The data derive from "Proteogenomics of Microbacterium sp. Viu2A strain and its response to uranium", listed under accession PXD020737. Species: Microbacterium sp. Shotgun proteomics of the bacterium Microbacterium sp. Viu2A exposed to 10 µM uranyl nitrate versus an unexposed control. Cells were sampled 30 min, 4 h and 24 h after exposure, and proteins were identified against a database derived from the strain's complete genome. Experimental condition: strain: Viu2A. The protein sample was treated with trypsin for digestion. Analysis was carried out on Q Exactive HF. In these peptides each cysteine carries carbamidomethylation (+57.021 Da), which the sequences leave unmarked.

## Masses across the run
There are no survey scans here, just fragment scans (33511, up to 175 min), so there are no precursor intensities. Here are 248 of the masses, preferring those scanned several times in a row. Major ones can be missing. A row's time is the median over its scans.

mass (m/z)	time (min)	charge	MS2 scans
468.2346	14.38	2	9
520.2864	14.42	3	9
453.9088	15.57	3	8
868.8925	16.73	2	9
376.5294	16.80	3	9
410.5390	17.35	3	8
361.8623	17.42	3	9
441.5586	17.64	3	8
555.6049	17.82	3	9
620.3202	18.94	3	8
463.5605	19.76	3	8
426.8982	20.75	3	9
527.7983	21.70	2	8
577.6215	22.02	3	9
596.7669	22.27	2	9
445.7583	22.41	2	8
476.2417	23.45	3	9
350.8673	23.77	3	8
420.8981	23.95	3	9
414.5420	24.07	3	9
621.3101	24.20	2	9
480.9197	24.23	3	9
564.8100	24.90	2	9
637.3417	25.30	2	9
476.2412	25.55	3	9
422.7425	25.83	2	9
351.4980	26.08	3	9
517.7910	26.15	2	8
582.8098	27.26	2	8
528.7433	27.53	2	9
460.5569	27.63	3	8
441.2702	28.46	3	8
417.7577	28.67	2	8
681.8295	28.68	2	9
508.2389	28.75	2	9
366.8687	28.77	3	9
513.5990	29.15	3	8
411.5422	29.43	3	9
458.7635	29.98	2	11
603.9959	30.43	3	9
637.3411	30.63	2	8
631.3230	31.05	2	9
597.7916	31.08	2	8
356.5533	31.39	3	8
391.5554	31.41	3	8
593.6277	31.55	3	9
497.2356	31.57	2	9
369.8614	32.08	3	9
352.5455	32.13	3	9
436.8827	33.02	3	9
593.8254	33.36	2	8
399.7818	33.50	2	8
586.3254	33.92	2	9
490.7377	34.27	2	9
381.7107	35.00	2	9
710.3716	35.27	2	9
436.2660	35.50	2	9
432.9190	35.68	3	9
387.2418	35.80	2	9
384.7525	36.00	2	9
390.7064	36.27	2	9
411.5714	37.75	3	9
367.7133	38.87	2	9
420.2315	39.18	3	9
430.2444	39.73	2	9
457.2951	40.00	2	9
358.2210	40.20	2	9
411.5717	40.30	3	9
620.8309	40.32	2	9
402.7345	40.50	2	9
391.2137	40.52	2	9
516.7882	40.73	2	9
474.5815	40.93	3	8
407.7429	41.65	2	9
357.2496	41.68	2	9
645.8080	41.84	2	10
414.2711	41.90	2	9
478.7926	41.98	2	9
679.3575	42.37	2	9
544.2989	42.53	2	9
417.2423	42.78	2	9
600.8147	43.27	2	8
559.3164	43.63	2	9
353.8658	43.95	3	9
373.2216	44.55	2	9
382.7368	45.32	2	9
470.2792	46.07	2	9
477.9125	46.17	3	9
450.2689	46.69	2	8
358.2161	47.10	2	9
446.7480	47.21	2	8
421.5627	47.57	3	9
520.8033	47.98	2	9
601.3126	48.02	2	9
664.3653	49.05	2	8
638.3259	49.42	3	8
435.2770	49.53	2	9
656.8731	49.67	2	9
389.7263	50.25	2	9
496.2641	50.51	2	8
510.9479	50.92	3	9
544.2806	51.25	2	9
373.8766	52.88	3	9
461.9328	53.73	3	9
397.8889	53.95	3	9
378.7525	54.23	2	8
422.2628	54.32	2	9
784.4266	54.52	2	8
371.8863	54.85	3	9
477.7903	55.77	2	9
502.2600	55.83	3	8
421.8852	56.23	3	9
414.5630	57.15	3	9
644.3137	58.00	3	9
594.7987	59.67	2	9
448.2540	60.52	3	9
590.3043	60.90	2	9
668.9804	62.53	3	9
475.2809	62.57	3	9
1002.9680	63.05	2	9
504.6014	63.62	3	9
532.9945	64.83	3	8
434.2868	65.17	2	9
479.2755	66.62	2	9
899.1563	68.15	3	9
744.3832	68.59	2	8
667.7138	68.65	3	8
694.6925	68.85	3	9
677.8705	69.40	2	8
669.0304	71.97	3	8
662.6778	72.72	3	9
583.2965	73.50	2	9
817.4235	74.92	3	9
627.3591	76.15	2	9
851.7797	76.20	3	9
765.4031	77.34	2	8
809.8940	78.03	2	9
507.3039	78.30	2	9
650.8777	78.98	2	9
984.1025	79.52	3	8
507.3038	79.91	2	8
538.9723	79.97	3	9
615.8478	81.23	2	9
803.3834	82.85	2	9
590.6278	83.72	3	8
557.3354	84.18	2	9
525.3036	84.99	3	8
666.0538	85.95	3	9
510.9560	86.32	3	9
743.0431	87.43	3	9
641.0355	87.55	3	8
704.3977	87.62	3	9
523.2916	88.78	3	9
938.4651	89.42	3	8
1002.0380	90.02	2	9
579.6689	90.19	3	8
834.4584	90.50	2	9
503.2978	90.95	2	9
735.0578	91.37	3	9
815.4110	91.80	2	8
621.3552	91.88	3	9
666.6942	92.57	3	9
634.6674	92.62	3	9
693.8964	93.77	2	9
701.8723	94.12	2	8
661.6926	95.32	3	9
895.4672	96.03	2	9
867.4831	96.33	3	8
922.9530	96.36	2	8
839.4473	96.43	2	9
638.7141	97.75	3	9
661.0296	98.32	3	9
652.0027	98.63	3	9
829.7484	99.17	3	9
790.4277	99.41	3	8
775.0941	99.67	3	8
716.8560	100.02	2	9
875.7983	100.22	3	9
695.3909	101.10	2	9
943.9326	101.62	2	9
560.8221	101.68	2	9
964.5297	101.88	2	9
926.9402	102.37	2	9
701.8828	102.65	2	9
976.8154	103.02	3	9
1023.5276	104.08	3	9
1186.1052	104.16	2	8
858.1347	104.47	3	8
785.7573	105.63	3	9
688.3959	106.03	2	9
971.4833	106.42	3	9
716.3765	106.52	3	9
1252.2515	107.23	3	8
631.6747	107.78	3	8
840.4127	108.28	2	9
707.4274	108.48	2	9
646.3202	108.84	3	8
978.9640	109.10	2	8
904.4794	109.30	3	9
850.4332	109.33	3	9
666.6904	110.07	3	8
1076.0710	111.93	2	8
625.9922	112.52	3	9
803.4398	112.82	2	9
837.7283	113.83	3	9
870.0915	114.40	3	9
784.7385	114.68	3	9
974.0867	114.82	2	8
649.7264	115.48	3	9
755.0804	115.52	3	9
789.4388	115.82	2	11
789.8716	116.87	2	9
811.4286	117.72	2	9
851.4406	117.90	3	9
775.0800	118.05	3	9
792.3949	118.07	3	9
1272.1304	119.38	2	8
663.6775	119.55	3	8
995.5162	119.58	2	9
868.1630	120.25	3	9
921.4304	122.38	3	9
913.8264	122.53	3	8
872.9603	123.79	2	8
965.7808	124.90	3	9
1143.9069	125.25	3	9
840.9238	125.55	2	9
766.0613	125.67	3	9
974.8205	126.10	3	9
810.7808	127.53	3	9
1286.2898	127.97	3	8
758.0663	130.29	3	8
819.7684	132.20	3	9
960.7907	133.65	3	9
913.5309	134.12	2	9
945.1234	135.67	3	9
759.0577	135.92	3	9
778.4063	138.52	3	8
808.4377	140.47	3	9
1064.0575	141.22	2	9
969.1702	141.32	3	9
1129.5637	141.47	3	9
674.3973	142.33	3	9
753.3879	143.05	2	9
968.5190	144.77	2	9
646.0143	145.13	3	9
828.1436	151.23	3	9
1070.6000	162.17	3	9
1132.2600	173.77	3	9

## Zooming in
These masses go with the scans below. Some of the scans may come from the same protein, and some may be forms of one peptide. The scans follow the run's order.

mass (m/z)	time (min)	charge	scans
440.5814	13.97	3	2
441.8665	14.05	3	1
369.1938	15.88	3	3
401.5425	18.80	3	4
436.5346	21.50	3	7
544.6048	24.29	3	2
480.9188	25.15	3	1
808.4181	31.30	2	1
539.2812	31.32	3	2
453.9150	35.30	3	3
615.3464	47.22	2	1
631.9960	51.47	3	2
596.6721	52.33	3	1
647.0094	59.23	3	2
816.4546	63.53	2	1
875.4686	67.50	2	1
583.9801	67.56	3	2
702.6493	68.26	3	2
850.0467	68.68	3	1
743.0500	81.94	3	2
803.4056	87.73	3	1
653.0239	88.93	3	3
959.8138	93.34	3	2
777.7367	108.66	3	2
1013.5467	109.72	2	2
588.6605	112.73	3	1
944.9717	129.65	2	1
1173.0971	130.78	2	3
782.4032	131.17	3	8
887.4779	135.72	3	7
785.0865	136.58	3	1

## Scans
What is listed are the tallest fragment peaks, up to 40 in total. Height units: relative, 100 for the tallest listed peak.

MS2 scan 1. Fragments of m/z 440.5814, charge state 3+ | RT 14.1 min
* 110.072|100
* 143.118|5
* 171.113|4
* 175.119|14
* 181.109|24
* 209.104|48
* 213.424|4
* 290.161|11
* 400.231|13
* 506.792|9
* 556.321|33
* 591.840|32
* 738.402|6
Candidate: HAVASVAQRPGAR [0.99]
Explained peaks:
110.072  imm H
143.118  int(AV-CO)
171.113  int(AV)
175.119  y1
181.109  a2
209.104  b2
290.161  b3-H2O
400.231  y4
506.792  y10^2+
591.840  y12^2+
738.402  y7-NH3

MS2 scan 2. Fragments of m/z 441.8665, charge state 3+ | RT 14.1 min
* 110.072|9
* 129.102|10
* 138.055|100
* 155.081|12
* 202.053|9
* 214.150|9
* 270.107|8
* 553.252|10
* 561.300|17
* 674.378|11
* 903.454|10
Candidate: AM(ox)DSNDLEREK [0.90]
Explained peaks:
129.102  y1-H2O
155.081  b2-CH4SO
270.107  b3-CH4SO
553.252  y9^2+
561.300  y4
674.378  y5
903.454  y7

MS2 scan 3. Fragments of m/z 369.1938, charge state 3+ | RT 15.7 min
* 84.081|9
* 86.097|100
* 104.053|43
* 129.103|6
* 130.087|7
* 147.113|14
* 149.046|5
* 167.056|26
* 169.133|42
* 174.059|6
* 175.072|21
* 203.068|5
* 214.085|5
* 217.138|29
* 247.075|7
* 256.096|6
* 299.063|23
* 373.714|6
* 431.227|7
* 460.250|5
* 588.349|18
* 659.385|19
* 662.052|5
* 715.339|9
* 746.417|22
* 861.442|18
Candidate: IMDSAGRVEK [0.99]
Explained peaks:
84.081  imm K-NH3
86.097  imm L/I
104.053  imm M
129.103  y1-H2O
130.087  y1-NH3
147.113  y1
175.072  int(DS-CO)
203.068  int(DS)
217.138  a2
247.075  int(MD)
373.714  y7^2+
431.227  y8^2+
588.349  y5
659.385  y6
746.417  y7
861.442  y8

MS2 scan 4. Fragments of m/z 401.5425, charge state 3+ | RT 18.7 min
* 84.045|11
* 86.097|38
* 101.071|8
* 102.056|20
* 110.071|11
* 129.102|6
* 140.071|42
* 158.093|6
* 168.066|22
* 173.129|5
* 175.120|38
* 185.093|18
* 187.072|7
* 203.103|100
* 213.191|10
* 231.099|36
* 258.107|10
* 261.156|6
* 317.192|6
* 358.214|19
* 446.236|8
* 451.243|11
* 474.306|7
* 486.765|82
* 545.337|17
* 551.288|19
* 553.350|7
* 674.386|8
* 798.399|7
Candidate: TEAGEIREAAR [0.99]
Explained peaks:
84.045  imm E-H2O
86.097  imm L/I
102.056  imm E
158.093  y1-NH3
175.120  y1
187.072  int(GE)
203.103  a2
231.099  b2
258.107  int(EAG)
317.192  y3
358.214  y6^2+
446.236  y4
451.243  y8^2+
486.765  y9^2+
551.288  y10^2+

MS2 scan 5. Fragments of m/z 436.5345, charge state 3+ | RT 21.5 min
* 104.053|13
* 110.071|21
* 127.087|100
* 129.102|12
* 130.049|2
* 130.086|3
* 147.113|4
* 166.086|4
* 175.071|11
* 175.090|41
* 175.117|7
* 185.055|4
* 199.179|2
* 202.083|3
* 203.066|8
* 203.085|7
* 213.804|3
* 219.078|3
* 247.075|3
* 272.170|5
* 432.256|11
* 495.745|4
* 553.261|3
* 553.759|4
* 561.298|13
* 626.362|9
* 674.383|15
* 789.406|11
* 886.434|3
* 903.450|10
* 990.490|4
Against scan 2, the neutral mass is about 16.00 Da lighter. The peaks in common include scan 2's y4, y5, y7 and y9^2+.
Candidate: AMDSNDLEREK [0.99]
Explained peaks:
104.053  imm M
129.102  y1-H2O
130.086  y1-NH3
147.113  y1
175.071  int(DS-CO)
175.090  a2
185.055  int(DS-H2O)
202.083  int(SN)
203.066  int(DS)
203.085  b2
219.078  int(MD-CO)
247.075  int(MD)
432.256  y3
495.745  y8^2+
553.261  y9^2+
561.298  y4
674.383  y5
789.406  y6
886.434  y7-NH3
903.450  y7
990.490  y8

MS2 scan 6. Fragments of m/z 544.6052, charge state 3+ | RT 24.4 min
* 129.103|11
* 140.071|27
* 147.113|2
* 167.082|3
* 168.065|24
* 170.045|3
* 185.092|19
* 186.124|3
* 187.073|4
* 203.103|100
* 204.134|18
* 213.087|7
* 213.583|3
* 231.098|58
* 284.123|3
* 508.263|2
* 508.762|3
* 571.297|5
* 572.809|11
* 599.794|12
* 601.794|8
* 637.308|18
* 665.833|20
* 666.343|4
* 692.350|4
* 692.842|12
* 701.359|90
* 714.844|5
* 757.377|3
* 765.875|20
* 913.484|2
Compared with scan 4, the neutral mass is about 429.19 Da heavier. The peaks in common include that scan's b2. Moved by the same mass, divided by the ion's charge: that scan's y6^2+ to 572.809 (y10^2+ here), y8^2+ to 665.833 (y12^2+ here), y9^2+ to 701.359 (y13^2+ here), y10^2+ to 765.875 (y14^2+ here).
Candidate: TEAGEIREAAREDGK [0.99]
Explained peaks:
129.103  y1-H2O
147.113  y1
186.124  y2-H2O
187.073  int(GE)
203.103  a2
204.134  y2
213.087  b2-H2O
231.098  b2
284.123  b3-H2O
572.809  y10^2+
665.833  y12^2+
692.350  y13-H2O^2+
692.842  y13-NH3^2+
701.359  y13^2+
714.844  b13^2+
757.377  b7
765.875  y14^2+

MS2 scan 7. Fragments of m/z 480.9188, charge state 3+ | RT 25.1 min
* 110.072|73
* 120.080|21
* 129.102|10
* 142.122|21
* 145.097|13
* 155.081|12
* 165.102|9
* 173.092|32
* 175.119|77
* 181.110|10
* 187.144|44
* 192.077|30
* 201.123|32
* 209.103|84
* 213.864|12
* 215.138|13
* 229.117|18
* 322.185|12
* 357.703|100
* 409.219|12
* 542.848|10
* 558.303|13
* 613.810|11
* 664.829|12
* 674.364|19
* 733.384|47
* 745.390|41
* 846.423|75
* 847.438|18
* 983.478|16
Candidate: ITATAHTQIEAER [0.90]
Explained peaks:
110.072  imm H
175.119  y1
187.144  a2
215.138  b2
613.810  y11^2+
745.390  y6
846.423  y7
983.478  y8

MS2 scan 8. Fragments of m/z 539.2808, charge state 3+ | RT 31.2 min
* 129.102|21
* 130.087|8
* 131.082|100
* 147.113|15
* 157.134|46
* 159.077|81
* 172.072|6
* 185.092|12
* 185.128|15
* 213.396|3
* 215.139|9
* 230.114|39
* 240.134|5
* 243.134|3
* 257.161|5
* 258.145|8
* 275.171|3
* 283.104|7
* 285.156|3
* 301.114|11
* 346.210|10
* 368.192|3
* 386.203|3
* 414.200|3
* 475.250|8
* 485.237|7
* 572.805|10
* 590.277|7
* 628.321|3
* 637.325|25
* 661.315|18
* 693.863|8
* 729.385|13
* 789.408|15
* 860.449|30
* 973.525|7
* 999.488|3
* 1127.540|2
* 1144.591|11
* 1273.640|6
Candidate: SAAIEGNIAKADEAQK [0.99]
Explained peaks:
129.102  y1-H2O
130.087  y1-NH3
131.082  a2
147.113  y1
157.134  int(AI-CO)
159.077  b2
172.072  int(GN)
185.128  int(AI)
215.139  int(IE-CO)
230.114  b3
243.134  int(IE)
257.161  y2-H2O
258.145  y2-NH3
275.171  y2
283.104  int(EGN-H2O)
285.156  int(GNI)
301.114  int(EGN)
346.210  y3
386.203  y7-H2O^2+
414.200  int(IEGN)
475.250  y4
572.805  y11^2+
590.277  y5
628.321  y12-H2O^2+
637.325  y12^2+
661.315  y6
693.863  y13^2+
729.385  y14^2+
789.408  y7
860.449  y8
973.525  y9
1144.591  y11
1273.640  y12

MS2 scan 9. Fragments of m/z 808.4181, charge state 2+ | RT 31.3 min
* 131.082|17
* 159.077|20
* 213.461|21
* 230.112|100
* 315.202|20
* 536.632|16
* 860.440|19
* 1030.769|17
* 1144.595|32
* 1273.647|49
Same neutral mass as scan 8, at another charge and at about the same time. Shared peaks include that scan's b2, b3, y8, y11 and y12.
Candidate: SAAIEGNIAKADEAQK [0.90]
Explained peaks:
131.082  a2
159.077  b2
230.112  b3
860.440  y8
1144.595  y11
1273.647  y12

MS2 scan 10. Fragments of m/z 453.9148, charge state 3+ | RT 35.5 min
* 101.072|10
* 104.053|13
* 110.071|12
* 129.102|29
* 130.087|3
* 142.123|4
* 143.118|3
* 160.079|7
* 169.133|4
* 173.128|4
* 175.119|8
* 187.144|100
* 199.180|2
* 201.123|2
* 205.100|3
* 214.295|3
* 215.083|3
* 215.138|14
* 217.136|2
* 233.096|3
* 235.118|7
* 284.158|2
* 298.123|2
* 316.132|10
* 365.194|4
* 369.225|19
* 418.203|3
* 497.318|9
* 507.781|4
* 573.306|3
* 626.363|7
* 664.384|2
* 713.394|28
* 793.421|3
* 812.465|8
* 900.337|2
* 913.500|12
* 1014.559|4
Candidate: TIMTTVSEKPPR [0.99]
Explained peaks:
104.053  imm M
173.128  int(TV-CO)
175.119  y1
187.144  a2
201.123  int(TV)
205.100  int(MT-CO)
215.083  int(MT-H2O)
215.138  b2
233.096  int(MT)
369.225  y3
497.318  y4
507.781  y9^2+
573.306  y10^2+
626.363  y5
713.394  y6
812.465  y7
913.500  y8
1014.559  y9

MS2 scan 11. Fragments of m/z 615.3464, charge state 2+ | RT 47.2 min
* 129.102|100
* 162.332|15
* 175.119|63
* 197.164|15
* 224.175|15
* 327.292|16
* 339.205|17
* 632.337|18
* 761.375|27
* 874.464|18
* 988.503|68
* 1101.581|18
Candidate: KLNLETGLADR [0.99]
Explained peaks:
175.119  y1
224.175  b2-H2O
339.205  b3-NH3
632.337  y6
761.375  y7
874.464  y8
988.503  y9
1101.581  y10

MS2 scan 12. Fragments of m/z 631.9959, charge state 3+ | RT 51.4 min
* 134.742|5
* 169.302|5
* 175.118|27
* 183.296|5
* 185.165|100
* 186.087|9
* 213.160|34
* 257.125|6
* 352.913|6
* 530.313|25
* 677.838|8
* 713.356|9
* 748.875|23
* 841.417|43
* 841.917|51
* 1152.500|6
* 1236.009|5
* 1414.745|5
Candidate: IVGQAAMEHAAGLDAQRR [0.90]
Explained peaks:
175.118  y1
185.165  a2
186.087  int(GQ)
213.160  b2
257.125  int(GQA)
530.313  y4
677.838  y12^2+
713.356  y13^2+
748.875  y14^2+
841.417  y16^2+
841.917  y16^2+ iso1

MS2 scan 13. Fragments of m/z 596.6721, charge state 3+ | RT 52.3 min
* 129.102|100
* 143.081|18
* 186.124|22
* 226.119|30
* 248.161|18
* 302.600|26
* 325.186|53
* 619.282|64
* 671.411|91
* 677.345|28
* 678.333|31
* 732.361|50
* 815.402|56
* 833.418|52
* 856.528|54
Candidate: REGFELTVGKPQVVTK [0.90]
Explained peaks:
129.102  y1-H2O
186.124  int(GK)
226.119  int(PQ)
248.161  y2
325.186  int(PQV)
619.282  b5
671.411  y6
815.402  b7-H2O
833.418  b7
856.528  y8

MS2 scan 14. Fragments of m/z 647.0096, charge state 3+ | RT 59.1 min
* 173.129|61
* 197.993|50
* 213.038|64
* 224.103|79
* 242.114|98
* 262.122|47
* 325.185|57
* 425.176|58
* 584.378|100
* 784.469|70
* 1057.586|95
Candidate: GTTVSAEHVSSVAEPLNLK [0.60] or something else [0.40]
Explained peaks:
242.114  b3-H2O
325.185  int(PLN)
425.176  int(SAEH)
584.378  y5
784.469  y7
1057.586  y10

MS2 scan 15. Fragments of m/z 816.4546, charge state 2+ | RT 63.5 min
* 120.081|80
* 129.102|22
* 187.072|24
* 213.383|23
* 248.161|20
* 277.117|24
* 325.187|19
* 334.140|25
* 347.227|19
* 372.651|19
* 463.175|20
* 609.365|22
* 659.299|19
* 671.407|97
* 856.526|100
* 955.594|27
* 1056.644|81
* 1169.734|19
Against scan 13, this peptide measures about 156.10 Da lighter. Shared peaks include scan 13's y2, y6 and y8. Moved by the same mass: that scan's b5 to 463.175 (b4 here).
Candidate: EGFELTVGKPQVVTK [0.99]
Explained peaks:
120.081  imm F
129.102  y1-H2O
187.072  b2
248.161  y2
277.117  int(FE)
325.187  int(PQV)
334.140  b3
347.227  y3
463.175  b4
659.299  b6-H2O
671.407  y6
856.526  y8
955.594  y9
1056.644  y10
1169.734  y11

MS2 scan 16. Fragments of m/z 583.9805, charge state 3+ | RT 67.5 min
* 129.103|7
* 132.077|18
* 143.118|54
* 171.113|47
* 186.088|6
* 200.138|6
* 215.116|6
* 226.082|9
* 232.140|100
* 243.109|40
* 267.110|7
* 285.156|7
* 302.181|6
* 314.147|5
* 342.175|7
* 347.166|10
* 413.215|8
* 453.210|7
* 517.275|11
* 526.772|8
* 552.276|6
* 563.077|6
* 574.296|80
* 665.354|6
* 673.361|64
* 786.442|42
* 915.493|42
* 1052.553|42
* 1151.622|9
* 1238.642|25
Candidate: VANQVSVHEIVGAVDGR [0.99]
Explained peaks:
143.118  a2
171.113  b2
186.088  int(AN)
215.116  y2-NH3
232.140  y2
243.109  int(NQ)
267.110  int(HE)
285.156  b3
314.147  int(ANQ)
342.175  int(NQV)
347.166  y3
413.215  b4
453.210  int(SVHE)
517.275  y5
526.772  y10^2+
574.296  y6
673.361  y7
786.442  y8
915.493  y9
1052.553  y10
1151.622  y11
1238.642  y12

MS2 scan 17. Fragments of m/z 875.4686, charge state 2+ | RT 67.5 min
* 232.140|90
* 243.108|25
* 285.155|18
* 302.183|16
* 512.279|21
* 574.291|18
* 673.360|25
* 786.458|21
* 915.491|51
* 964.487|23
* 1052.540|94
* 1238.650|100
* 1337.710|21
The same neutral mass as scan 16, at another charge and at about the same time. The peaks in common include scan 16's b3, y2, y6, y7, y8, y9, y10 and y12.
Candidate: VANQVSVHEIVGAVDGR [0.99]
Explained peaks:
232.140  y2
243.108  int(NQ)
285.155  b3
512.279  b5
574.291  y6
673.360  y7
786.458  y8
915.491  y9
964.487  b9
1052.540  y10
1238.650  y12
1337.710  y13

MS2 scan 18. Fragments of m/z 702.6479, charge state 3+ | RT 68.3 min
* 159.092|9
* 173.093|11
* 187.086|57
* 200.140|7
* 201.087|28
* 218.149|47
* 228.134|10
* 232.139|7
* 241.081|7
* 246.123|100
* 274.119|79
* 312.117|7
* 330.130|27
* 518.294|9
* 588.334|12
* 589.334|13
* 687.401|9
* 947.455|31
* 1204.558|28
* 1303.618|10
Candidate: SWAEEEAVEQGWDAKGDAK [0.90]
Explained peaks:
159.092  imm W
173.093  int(AE-CO)
187.086  y4-NH3^2+
200.140  y2-H2O
201.087  int(AE)
218.149  y2
246.123  a2
274.119  b2
312.117  int(AEE-H2O)
330.130  int(AEE)
518.294  y5
589.334  y6
947.455  y9
1204.558  y11
1303.618  y12

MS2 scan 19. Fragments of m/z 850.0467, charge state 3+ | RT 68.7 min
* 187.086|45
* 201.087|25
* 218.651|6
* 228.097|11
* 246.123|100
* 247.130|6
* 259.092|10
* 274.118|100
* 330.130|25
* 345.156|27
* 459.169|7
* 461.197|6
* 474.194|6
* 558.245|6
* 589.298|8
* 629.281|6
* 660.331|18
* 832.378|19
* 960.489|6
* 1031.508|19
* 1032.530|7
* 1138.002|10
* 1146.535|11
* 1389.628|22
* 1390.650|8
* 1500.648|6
Compared with scan 18, this peptide measures about 442.20 Da heavier. Shared peaks include that scan's b2. Moved by the same mass: scan 18's y2 to 660.331 (y7 here), y5 to 960.489 (y10 here), y6 to 1031.508 (y11 here), y9 to 1389.628 (y14 here).
Candidate: SWAEEEAVEQGWDAKGDAKGQGAE [0.90]
Explained peaks:
201.087  y2-H2O
246.123  a2
259.092  int(EE)
274.118  b2
330.130  int(AEE)
345.156  b3
459.169  int(AEEE)
461.197  y5
474.194  b4
589.298  y6
660.331  y7
832.378  y9
960.489  y10
1031.508  y11
1138.002  y22^2+
1146.535  y12
1389.628  y14
1500.648  y15-NH3

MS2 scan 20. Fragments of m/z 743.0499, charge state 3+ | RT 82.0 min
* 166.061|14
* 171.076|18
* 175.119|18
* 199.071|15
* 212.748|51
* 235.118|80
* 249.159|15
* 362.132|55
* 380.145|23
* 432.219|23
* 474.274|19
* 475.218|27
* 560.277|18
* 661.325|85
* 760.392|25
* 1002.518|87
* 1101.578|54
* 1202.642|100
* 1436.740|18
Candidate: ESYLLANPHTVEIVTQGAER [0.99]
Explained peaks:
175.119  y1
199.071  b2-H2O
235.118  int(PH)
362.132  b3-H2O
380.145  b3
432.219  y4
475.218  b4-H2O
560.277  y5
661.325  y6
760.392  y7
1002.518  y9
1101.578  y10
1202.642  y11
1436.740  y13

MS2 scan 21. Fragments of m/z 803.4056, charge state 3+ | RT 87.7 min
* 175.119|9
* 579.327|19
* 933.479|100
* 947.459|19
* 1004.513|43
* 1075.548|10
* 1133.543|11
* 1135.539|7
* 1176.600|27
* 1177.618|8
Candidate: GVEHGPTPTAWVTAAPAADFSAVR [0.90]
Explained peaks:
175.119  y1
579.327  y5
933.479  y9
947.459  b10
1004.513  y10
1075.548  y11
1133.543  b11
1176.600  y12

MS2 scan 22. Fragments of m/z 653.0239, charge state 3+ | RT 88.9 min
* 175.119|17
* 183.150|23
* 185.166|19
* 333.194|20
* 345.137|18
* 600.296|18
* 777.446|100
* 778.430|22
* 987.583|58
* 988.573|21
Candidate: AAIDGTAIDAAPLPPHIWK [0.60] or something else [0.40]
Explained peaks:
333.194  y2
600.296  b7
777.446  y6
987.583  y8

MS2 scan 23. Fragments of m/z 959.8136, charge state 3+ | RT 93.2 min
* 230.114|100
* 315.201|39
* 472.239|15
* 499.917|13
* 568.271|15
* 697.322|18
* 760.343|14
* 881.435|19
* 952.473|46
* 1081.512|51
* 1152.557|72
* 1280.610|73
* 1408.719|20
Candidate: SAAIEGNIAKADEAQKQAEAALEEYTR [0.90]
Explained peaks:
230.114  b3
472.239  b5
568.271  y4
697.322  y5
881.435  y7
952.473  y8
1081.512  y9
1152.557  y10
1280.610  y11
1408.719  y12

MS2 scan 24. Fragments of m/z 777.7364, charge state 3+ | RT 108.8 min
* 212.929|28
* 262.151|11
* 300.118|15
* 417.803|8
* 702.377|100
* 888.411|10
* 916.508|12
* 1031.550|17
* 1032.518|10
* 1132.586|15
Candidate: LQDSSIDEVVITDTIPLTESR [0.90]
Explained peaks:
262.151  y2
702.377  y6
888.411  b8
916.508  y8
1031.550  y9
1132.586  y10

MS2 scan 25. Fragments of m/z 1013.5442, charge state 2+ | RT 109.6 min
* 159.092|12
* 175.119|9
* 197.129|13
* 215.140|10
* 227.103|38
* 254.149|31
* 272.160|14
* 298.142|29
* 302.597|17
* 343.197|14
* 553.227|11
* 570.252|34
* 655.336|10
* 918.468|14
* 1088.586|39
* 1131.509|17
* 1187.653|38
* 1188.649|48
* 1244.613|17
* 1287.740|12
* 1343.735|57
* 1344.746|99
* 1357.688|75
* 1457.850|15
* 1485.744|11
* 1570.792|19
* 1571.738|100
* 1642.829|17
Candidate: PEASANIGVVGLAVMGSNLAR [0.90]
Explained peaks:
175.119  y1
227.103  b2
298.142  b3
553.227  b6-NH3
570.252  b6
918.468  y9
1088.586  y11
1187.653  y12
1188.649  y12 iso1
1343.735  y14

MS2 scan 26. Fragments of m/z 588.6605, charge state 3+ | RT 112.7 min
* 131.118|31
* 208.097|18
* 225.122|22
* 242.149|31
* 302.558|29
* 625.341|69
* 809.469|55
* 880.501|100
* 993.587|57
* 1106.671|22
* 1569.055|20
Candidate: IQAESELLAALHAIER [0.90]
Explained peaks:
225.122  b2-NH3
242.149  b2
625.341  y5
809.469  y7
880.501  y8
993.587  y9
1106.671  y10

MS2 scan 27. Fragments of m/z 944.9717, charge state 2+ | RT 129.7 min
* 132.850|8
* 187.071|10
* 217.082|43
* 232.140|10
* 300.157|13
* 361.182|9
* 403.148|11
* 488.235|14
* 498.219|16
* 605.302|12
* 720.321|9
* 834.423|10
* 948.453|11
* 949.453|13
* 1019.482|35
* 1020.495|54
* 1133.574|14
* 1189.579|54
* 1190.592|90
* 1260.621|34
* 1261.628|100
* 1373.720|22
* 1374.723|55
Candidate: SEEGLLAGLADLDMIEGR [0.99]
Explained peaks:
187.071  int(EG)
217.082  b2
232.140  y2
300.157  int(EGL)
361.182  y3
403.148  b4
498.219  b5-H2O
605.302  y5
720.321  y6
948.453  y8
949.453  y8 iso1
1019.482  y9
1189.579  y11
1260.621  y12
1373.720  y13

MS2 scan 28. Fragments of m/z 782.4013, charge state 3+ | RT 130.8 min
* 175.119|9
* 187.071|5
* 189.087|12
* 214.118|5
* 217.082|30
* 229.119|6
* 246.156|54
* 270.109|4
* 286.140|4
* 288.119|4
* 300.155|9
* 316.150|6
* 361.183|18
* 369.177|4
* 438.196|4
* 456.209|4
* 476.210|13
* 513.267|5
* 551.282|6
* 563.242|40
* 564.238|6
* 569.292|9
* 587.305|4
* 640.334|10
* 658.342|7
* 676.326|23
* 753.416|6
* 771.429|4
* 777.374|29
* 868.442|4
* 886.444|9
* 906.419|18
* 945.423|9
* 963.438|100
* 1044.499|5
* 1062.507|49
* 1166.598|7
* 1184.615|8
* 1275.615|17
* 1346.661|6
Candidate: SEVGTLAIDLAGGVVGETLSDDAR [0.99]
Explained peaks:
175.119  y1
187.071  int(GE)
189.087  a2
214.118  int(GGV)
217.082  b2
229.119  int(EV)
246.156  y2
270.109  int(GET-H2O)
286.140  int(EVG)
288.119  int(GET)
300.155  int(AID)
316.150  b3
361.183  y3
456.209  b5-H2O
476.210  y4
563.242  y5
569.292  b6-H2O
587.305  b6
640.334  b7-H2O
658.342  b7
676.326  y6
753.416  b8-H2O
771.429  b8
777.374  y7
868.442  b9-H2O
886.444  b9
906.419  y8
945.423  y9-H2O
963.438  y9
1044.499  y10-H2O
1062.507  y10
1166.598  b13-H2O
1184.615  b13
1275.615  y13
1346.661  y14

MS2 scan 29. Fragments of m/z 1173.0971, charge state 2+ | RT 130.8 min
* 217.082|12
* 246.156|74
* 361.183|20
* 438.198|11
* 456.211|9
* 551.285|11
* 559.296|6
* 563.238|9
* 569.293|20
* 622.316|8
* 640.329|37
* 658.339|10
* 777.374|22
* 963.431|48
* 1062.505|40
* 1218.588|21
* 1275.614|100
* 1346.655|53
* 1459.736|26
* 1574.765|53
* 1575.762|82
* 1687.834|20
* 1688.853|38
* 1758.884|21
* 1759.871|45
Same neutral mass as scan 28, in a different charge state and at about the same time. Shared peaks include scan 28's y2, y3, y5, y7, y9, y10, y13 and y14.
Candidate: SEVGTLAIDLAGGVVGETLSDDAR [0.99]
Explained peaks:
217.082  b2
246.156  y2
361.183  y3
456.211  b5-H2O
563.238  y5
569.293  b6-H2O
640.329  b7-H2O
658.339  b7
777.374  y7
963.431  y9
1062.505  y10
1218.588  y12
1275.614  y13
1346.655  y14
1459.736  y15
1574.765  y16
1575.762  y16 iso1
1687.834  y17
1758.884  y18

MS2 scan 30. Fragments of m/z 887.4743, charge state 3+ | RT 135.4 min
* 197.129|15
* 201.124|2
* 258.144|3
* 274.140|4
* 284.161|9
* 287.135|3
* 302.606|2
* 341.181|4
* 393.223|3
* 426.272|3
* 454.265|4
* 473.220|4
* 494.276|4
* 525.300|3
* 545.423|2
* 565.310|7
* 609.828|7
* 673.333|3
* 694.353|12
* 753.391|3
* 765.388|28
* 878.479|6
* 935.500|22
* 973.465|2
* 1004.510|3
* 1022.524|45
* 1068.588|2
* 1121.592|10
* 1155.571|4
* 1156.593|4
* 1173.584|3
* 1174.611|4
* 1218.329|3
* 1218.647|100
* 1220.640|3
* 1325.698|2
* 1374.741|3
Candidate: GTGAWTVQTALSLGVPVSGIAEATFAR [0.99]
Explained peaks:
197.129  int(VP)
201.124  int(TV)
258.144  int(SLG)
284.161  int(PVS)
287.135  b4
341.181  int(PVSG)
393.223  y3
454.265  int(PVSGI)
473.220  b5
494.276  y4
525.300  int(PVSGIA)
565.310  y5
609.828  y12^2+
673.333  b7
694.353  y6
765.388  y7
878.479  y8
935.500  y9
973.465  b10
1004.510  y10-H2O
1022.524  y10
1121.592  y11
1155.571  b12-H2O
1173.584  b12
1218.647  y12
1325.698  b14-H2O
1374.741  y14

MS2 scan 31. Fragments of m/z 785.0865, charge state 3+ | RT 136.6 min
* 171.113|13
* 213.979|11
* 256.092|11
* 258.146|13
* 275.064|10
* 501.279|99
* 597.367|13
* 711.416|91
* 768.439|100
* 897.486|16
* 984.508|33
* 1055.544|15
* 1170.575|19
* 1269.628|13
Candidate: GLSMVDGVVLLVDASEGPLPQTR [0.90]
Explained peaks:
171.113  b2
258.146  b3
501.279  y4
711.416  y6
768.439  y7
897.486  y8
984.508  y9
1055.544  y10
1170.575  y11
1269.628  y12

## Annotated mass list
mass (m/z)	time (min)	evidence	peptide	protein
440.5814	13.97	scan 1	HAVASVAQRPGAR	IclR family transcriptional regulator (A0ACD4B9I3)
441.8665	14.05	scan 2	AM(ox)DSNDLEREK	typA
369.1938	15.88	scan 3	IMDSAGRVEK	rpmE2
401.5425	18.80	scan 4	TEAGEIREAAR	F0F1 ATP synthase subunit B (A0ACD4B1V9)
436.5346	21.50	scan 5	AMDSNDLEREK	typA
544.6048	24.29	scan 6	TEAGEIREAAREDGK	F0F1 ATP synthase subunit B (A0ACD4B1V9)
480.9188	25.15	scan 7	ITATAHTQIEAER	F0F1 ATP synthase subunit B (A0ACD4B1V9)
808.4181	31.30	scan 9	SAAIEGNIAKADEAQK	F0F1 ATP synthase subunit B (A0ACD4B1V9)
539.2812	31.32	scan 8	SAAIEGNIAKADEAQK	F0F1 ATP synthase subunit B (A0ACD4B1V9)
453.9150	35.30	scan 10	TIMTTVSEKPPR	fixA
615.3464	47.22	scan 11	KLNLETGLADR	fixA
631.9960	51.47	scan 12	IVGQAAMEHAAGLDAQRR	FAD-binding protein (A0ACD4B7N3)
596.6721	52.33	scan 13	REGFELTVGKPQVVTK	typA
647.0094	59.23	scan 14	GTTVSAEHVSSVAEPLNLK (uncertain)	GuaB3 family IMP dehydrogenase-related protein (A0ACD4BCW0), if the peptide is right
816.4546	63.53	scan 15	EGFELTVGKPQVVTK	typA
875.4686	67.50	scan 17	VANQVSVHEIVGAVDGR	Ribose-phosphate diphosphokinase (A0ACD4B9B2)
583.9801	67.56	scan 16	VANQVSVHEIVGAVDGR	Ribose-phosphate diphosphokinase (A0ACD4B9B2)
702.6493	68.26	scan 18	SWAEEEAVEQGWDAKGDAK	SPOR domain-containing protein (A0ACD4BAZ1)
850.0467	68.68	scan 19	SWAEEEAVEQGWDAKGDAKGQGAE	SPOR domain-containing protein (A0ACD4BAZ1)
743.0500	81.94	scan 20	ESYLLANPHTVEIVTQGAER	FAD-binding protein (A0ACD4B7N3)
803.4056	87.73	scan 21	GVEHGPTPTAWVTAAPAADFSAVR	Aminodeoxychorismate lyase (A0AAJ5SKK2)
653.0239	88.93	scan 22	AAIDGTAIDAAPLPPHIWK (uncertain)	Carbonic anhydrase (A0ACD4B2T9), if the peptide is right
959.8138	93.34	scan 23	SAAIEGNIAKADEAQKQAEAALEEYTR	F0F1 ATP synthase subunit B (A0ACD4B1V9)
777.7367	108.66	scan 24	LQDSSIDEVVITDTIPLTESR	Ribose-phosphate diphosphokinase (A0ACD4B9B2)
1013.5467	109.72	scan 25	PEASANIGVVGLAVMGSNLAR	gndA
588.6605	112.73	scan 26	IQAESELLAALHAIER	DUF917 domain-containing protein (A0ACD4B6C6)
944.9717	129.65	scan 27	SEEGLLAGLADLDMIEGR	FAD-binding protein (A0ACD4B7N3)
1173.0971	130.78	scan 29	SEVGTLAIDLAGGVVGETLSDDAR	F0F1 ATP synthase subunit B (A0ACD4B1V9)
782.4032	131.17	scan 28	SEVGTLAIDLAGGVVGETLSDDAR	F0F1 ATP synthase subunit B (A0ACD4B1V9)
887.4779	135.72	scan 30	GTGAWTVQTALSLGVPVSGIAEATFAR	a variant or close relative of gndA
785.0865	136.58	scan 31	GLSMVDGVVLLVDASEGPLPQTR	typA

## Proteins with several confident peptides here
- Scans 2, 5, 13, 15 and 31: 4 peptides of Translational GTPase TypA (typA, A0ACD4B2Q7, Microbacterium maritypicum). These scans cover residues 46-56, 99-121 and 402-417 of its 637 residues.
- Scans 4, 6, 7, 8, 9, 23, 28 and 29: 6 peptides of F0F1 ATP synthase subunit B (NMQ05_10740, A0ACD4B1V9, Microbacterium maritypicum). These scans cover residues 56-82, 89-103, 120-132 and 141-164 of its 184 residues.
- Scans 10 and 11: 2 peptides of Electron transfer flavoprotein subunit beta (fixA, A0A4Y4BAF0, Microbacterium maritypicum). These scans cover residues 18-28 and 221-232 of its 258 residues.
- Scans 12, 20 and 27: 3 peptides of FAD-binding protein (NMQ05_03100, A0ACD4B7N3, Microbacterium maritypicum). These scans cover residues 78-97, 401-418 and 462-479 of its 576 residues.
- Scans 16, 17 and 24: 2 peptides of Ribose-phosphate diphosphokinase (NMQ05_06000, A0ACD4B9B2, Microbacterium maritypicum). These scans cover residues 226-242 and 289-309 of its 344 residues.
- Scans 18 and 19: 2 peptides of SPOR domain-containing protein (NMQ05_08305, A0ACD4BAZ1, Microbacterium maritypicum). These scans cover residues 51-74 of its 74 residues.
- Scans 25 and 30: 2 peptides of 6-phosphogluconate dehydrogenase, decarboxylating (gndA, A0AAJ5VDA5, Microbacterium maritypicum) or of its close relatives.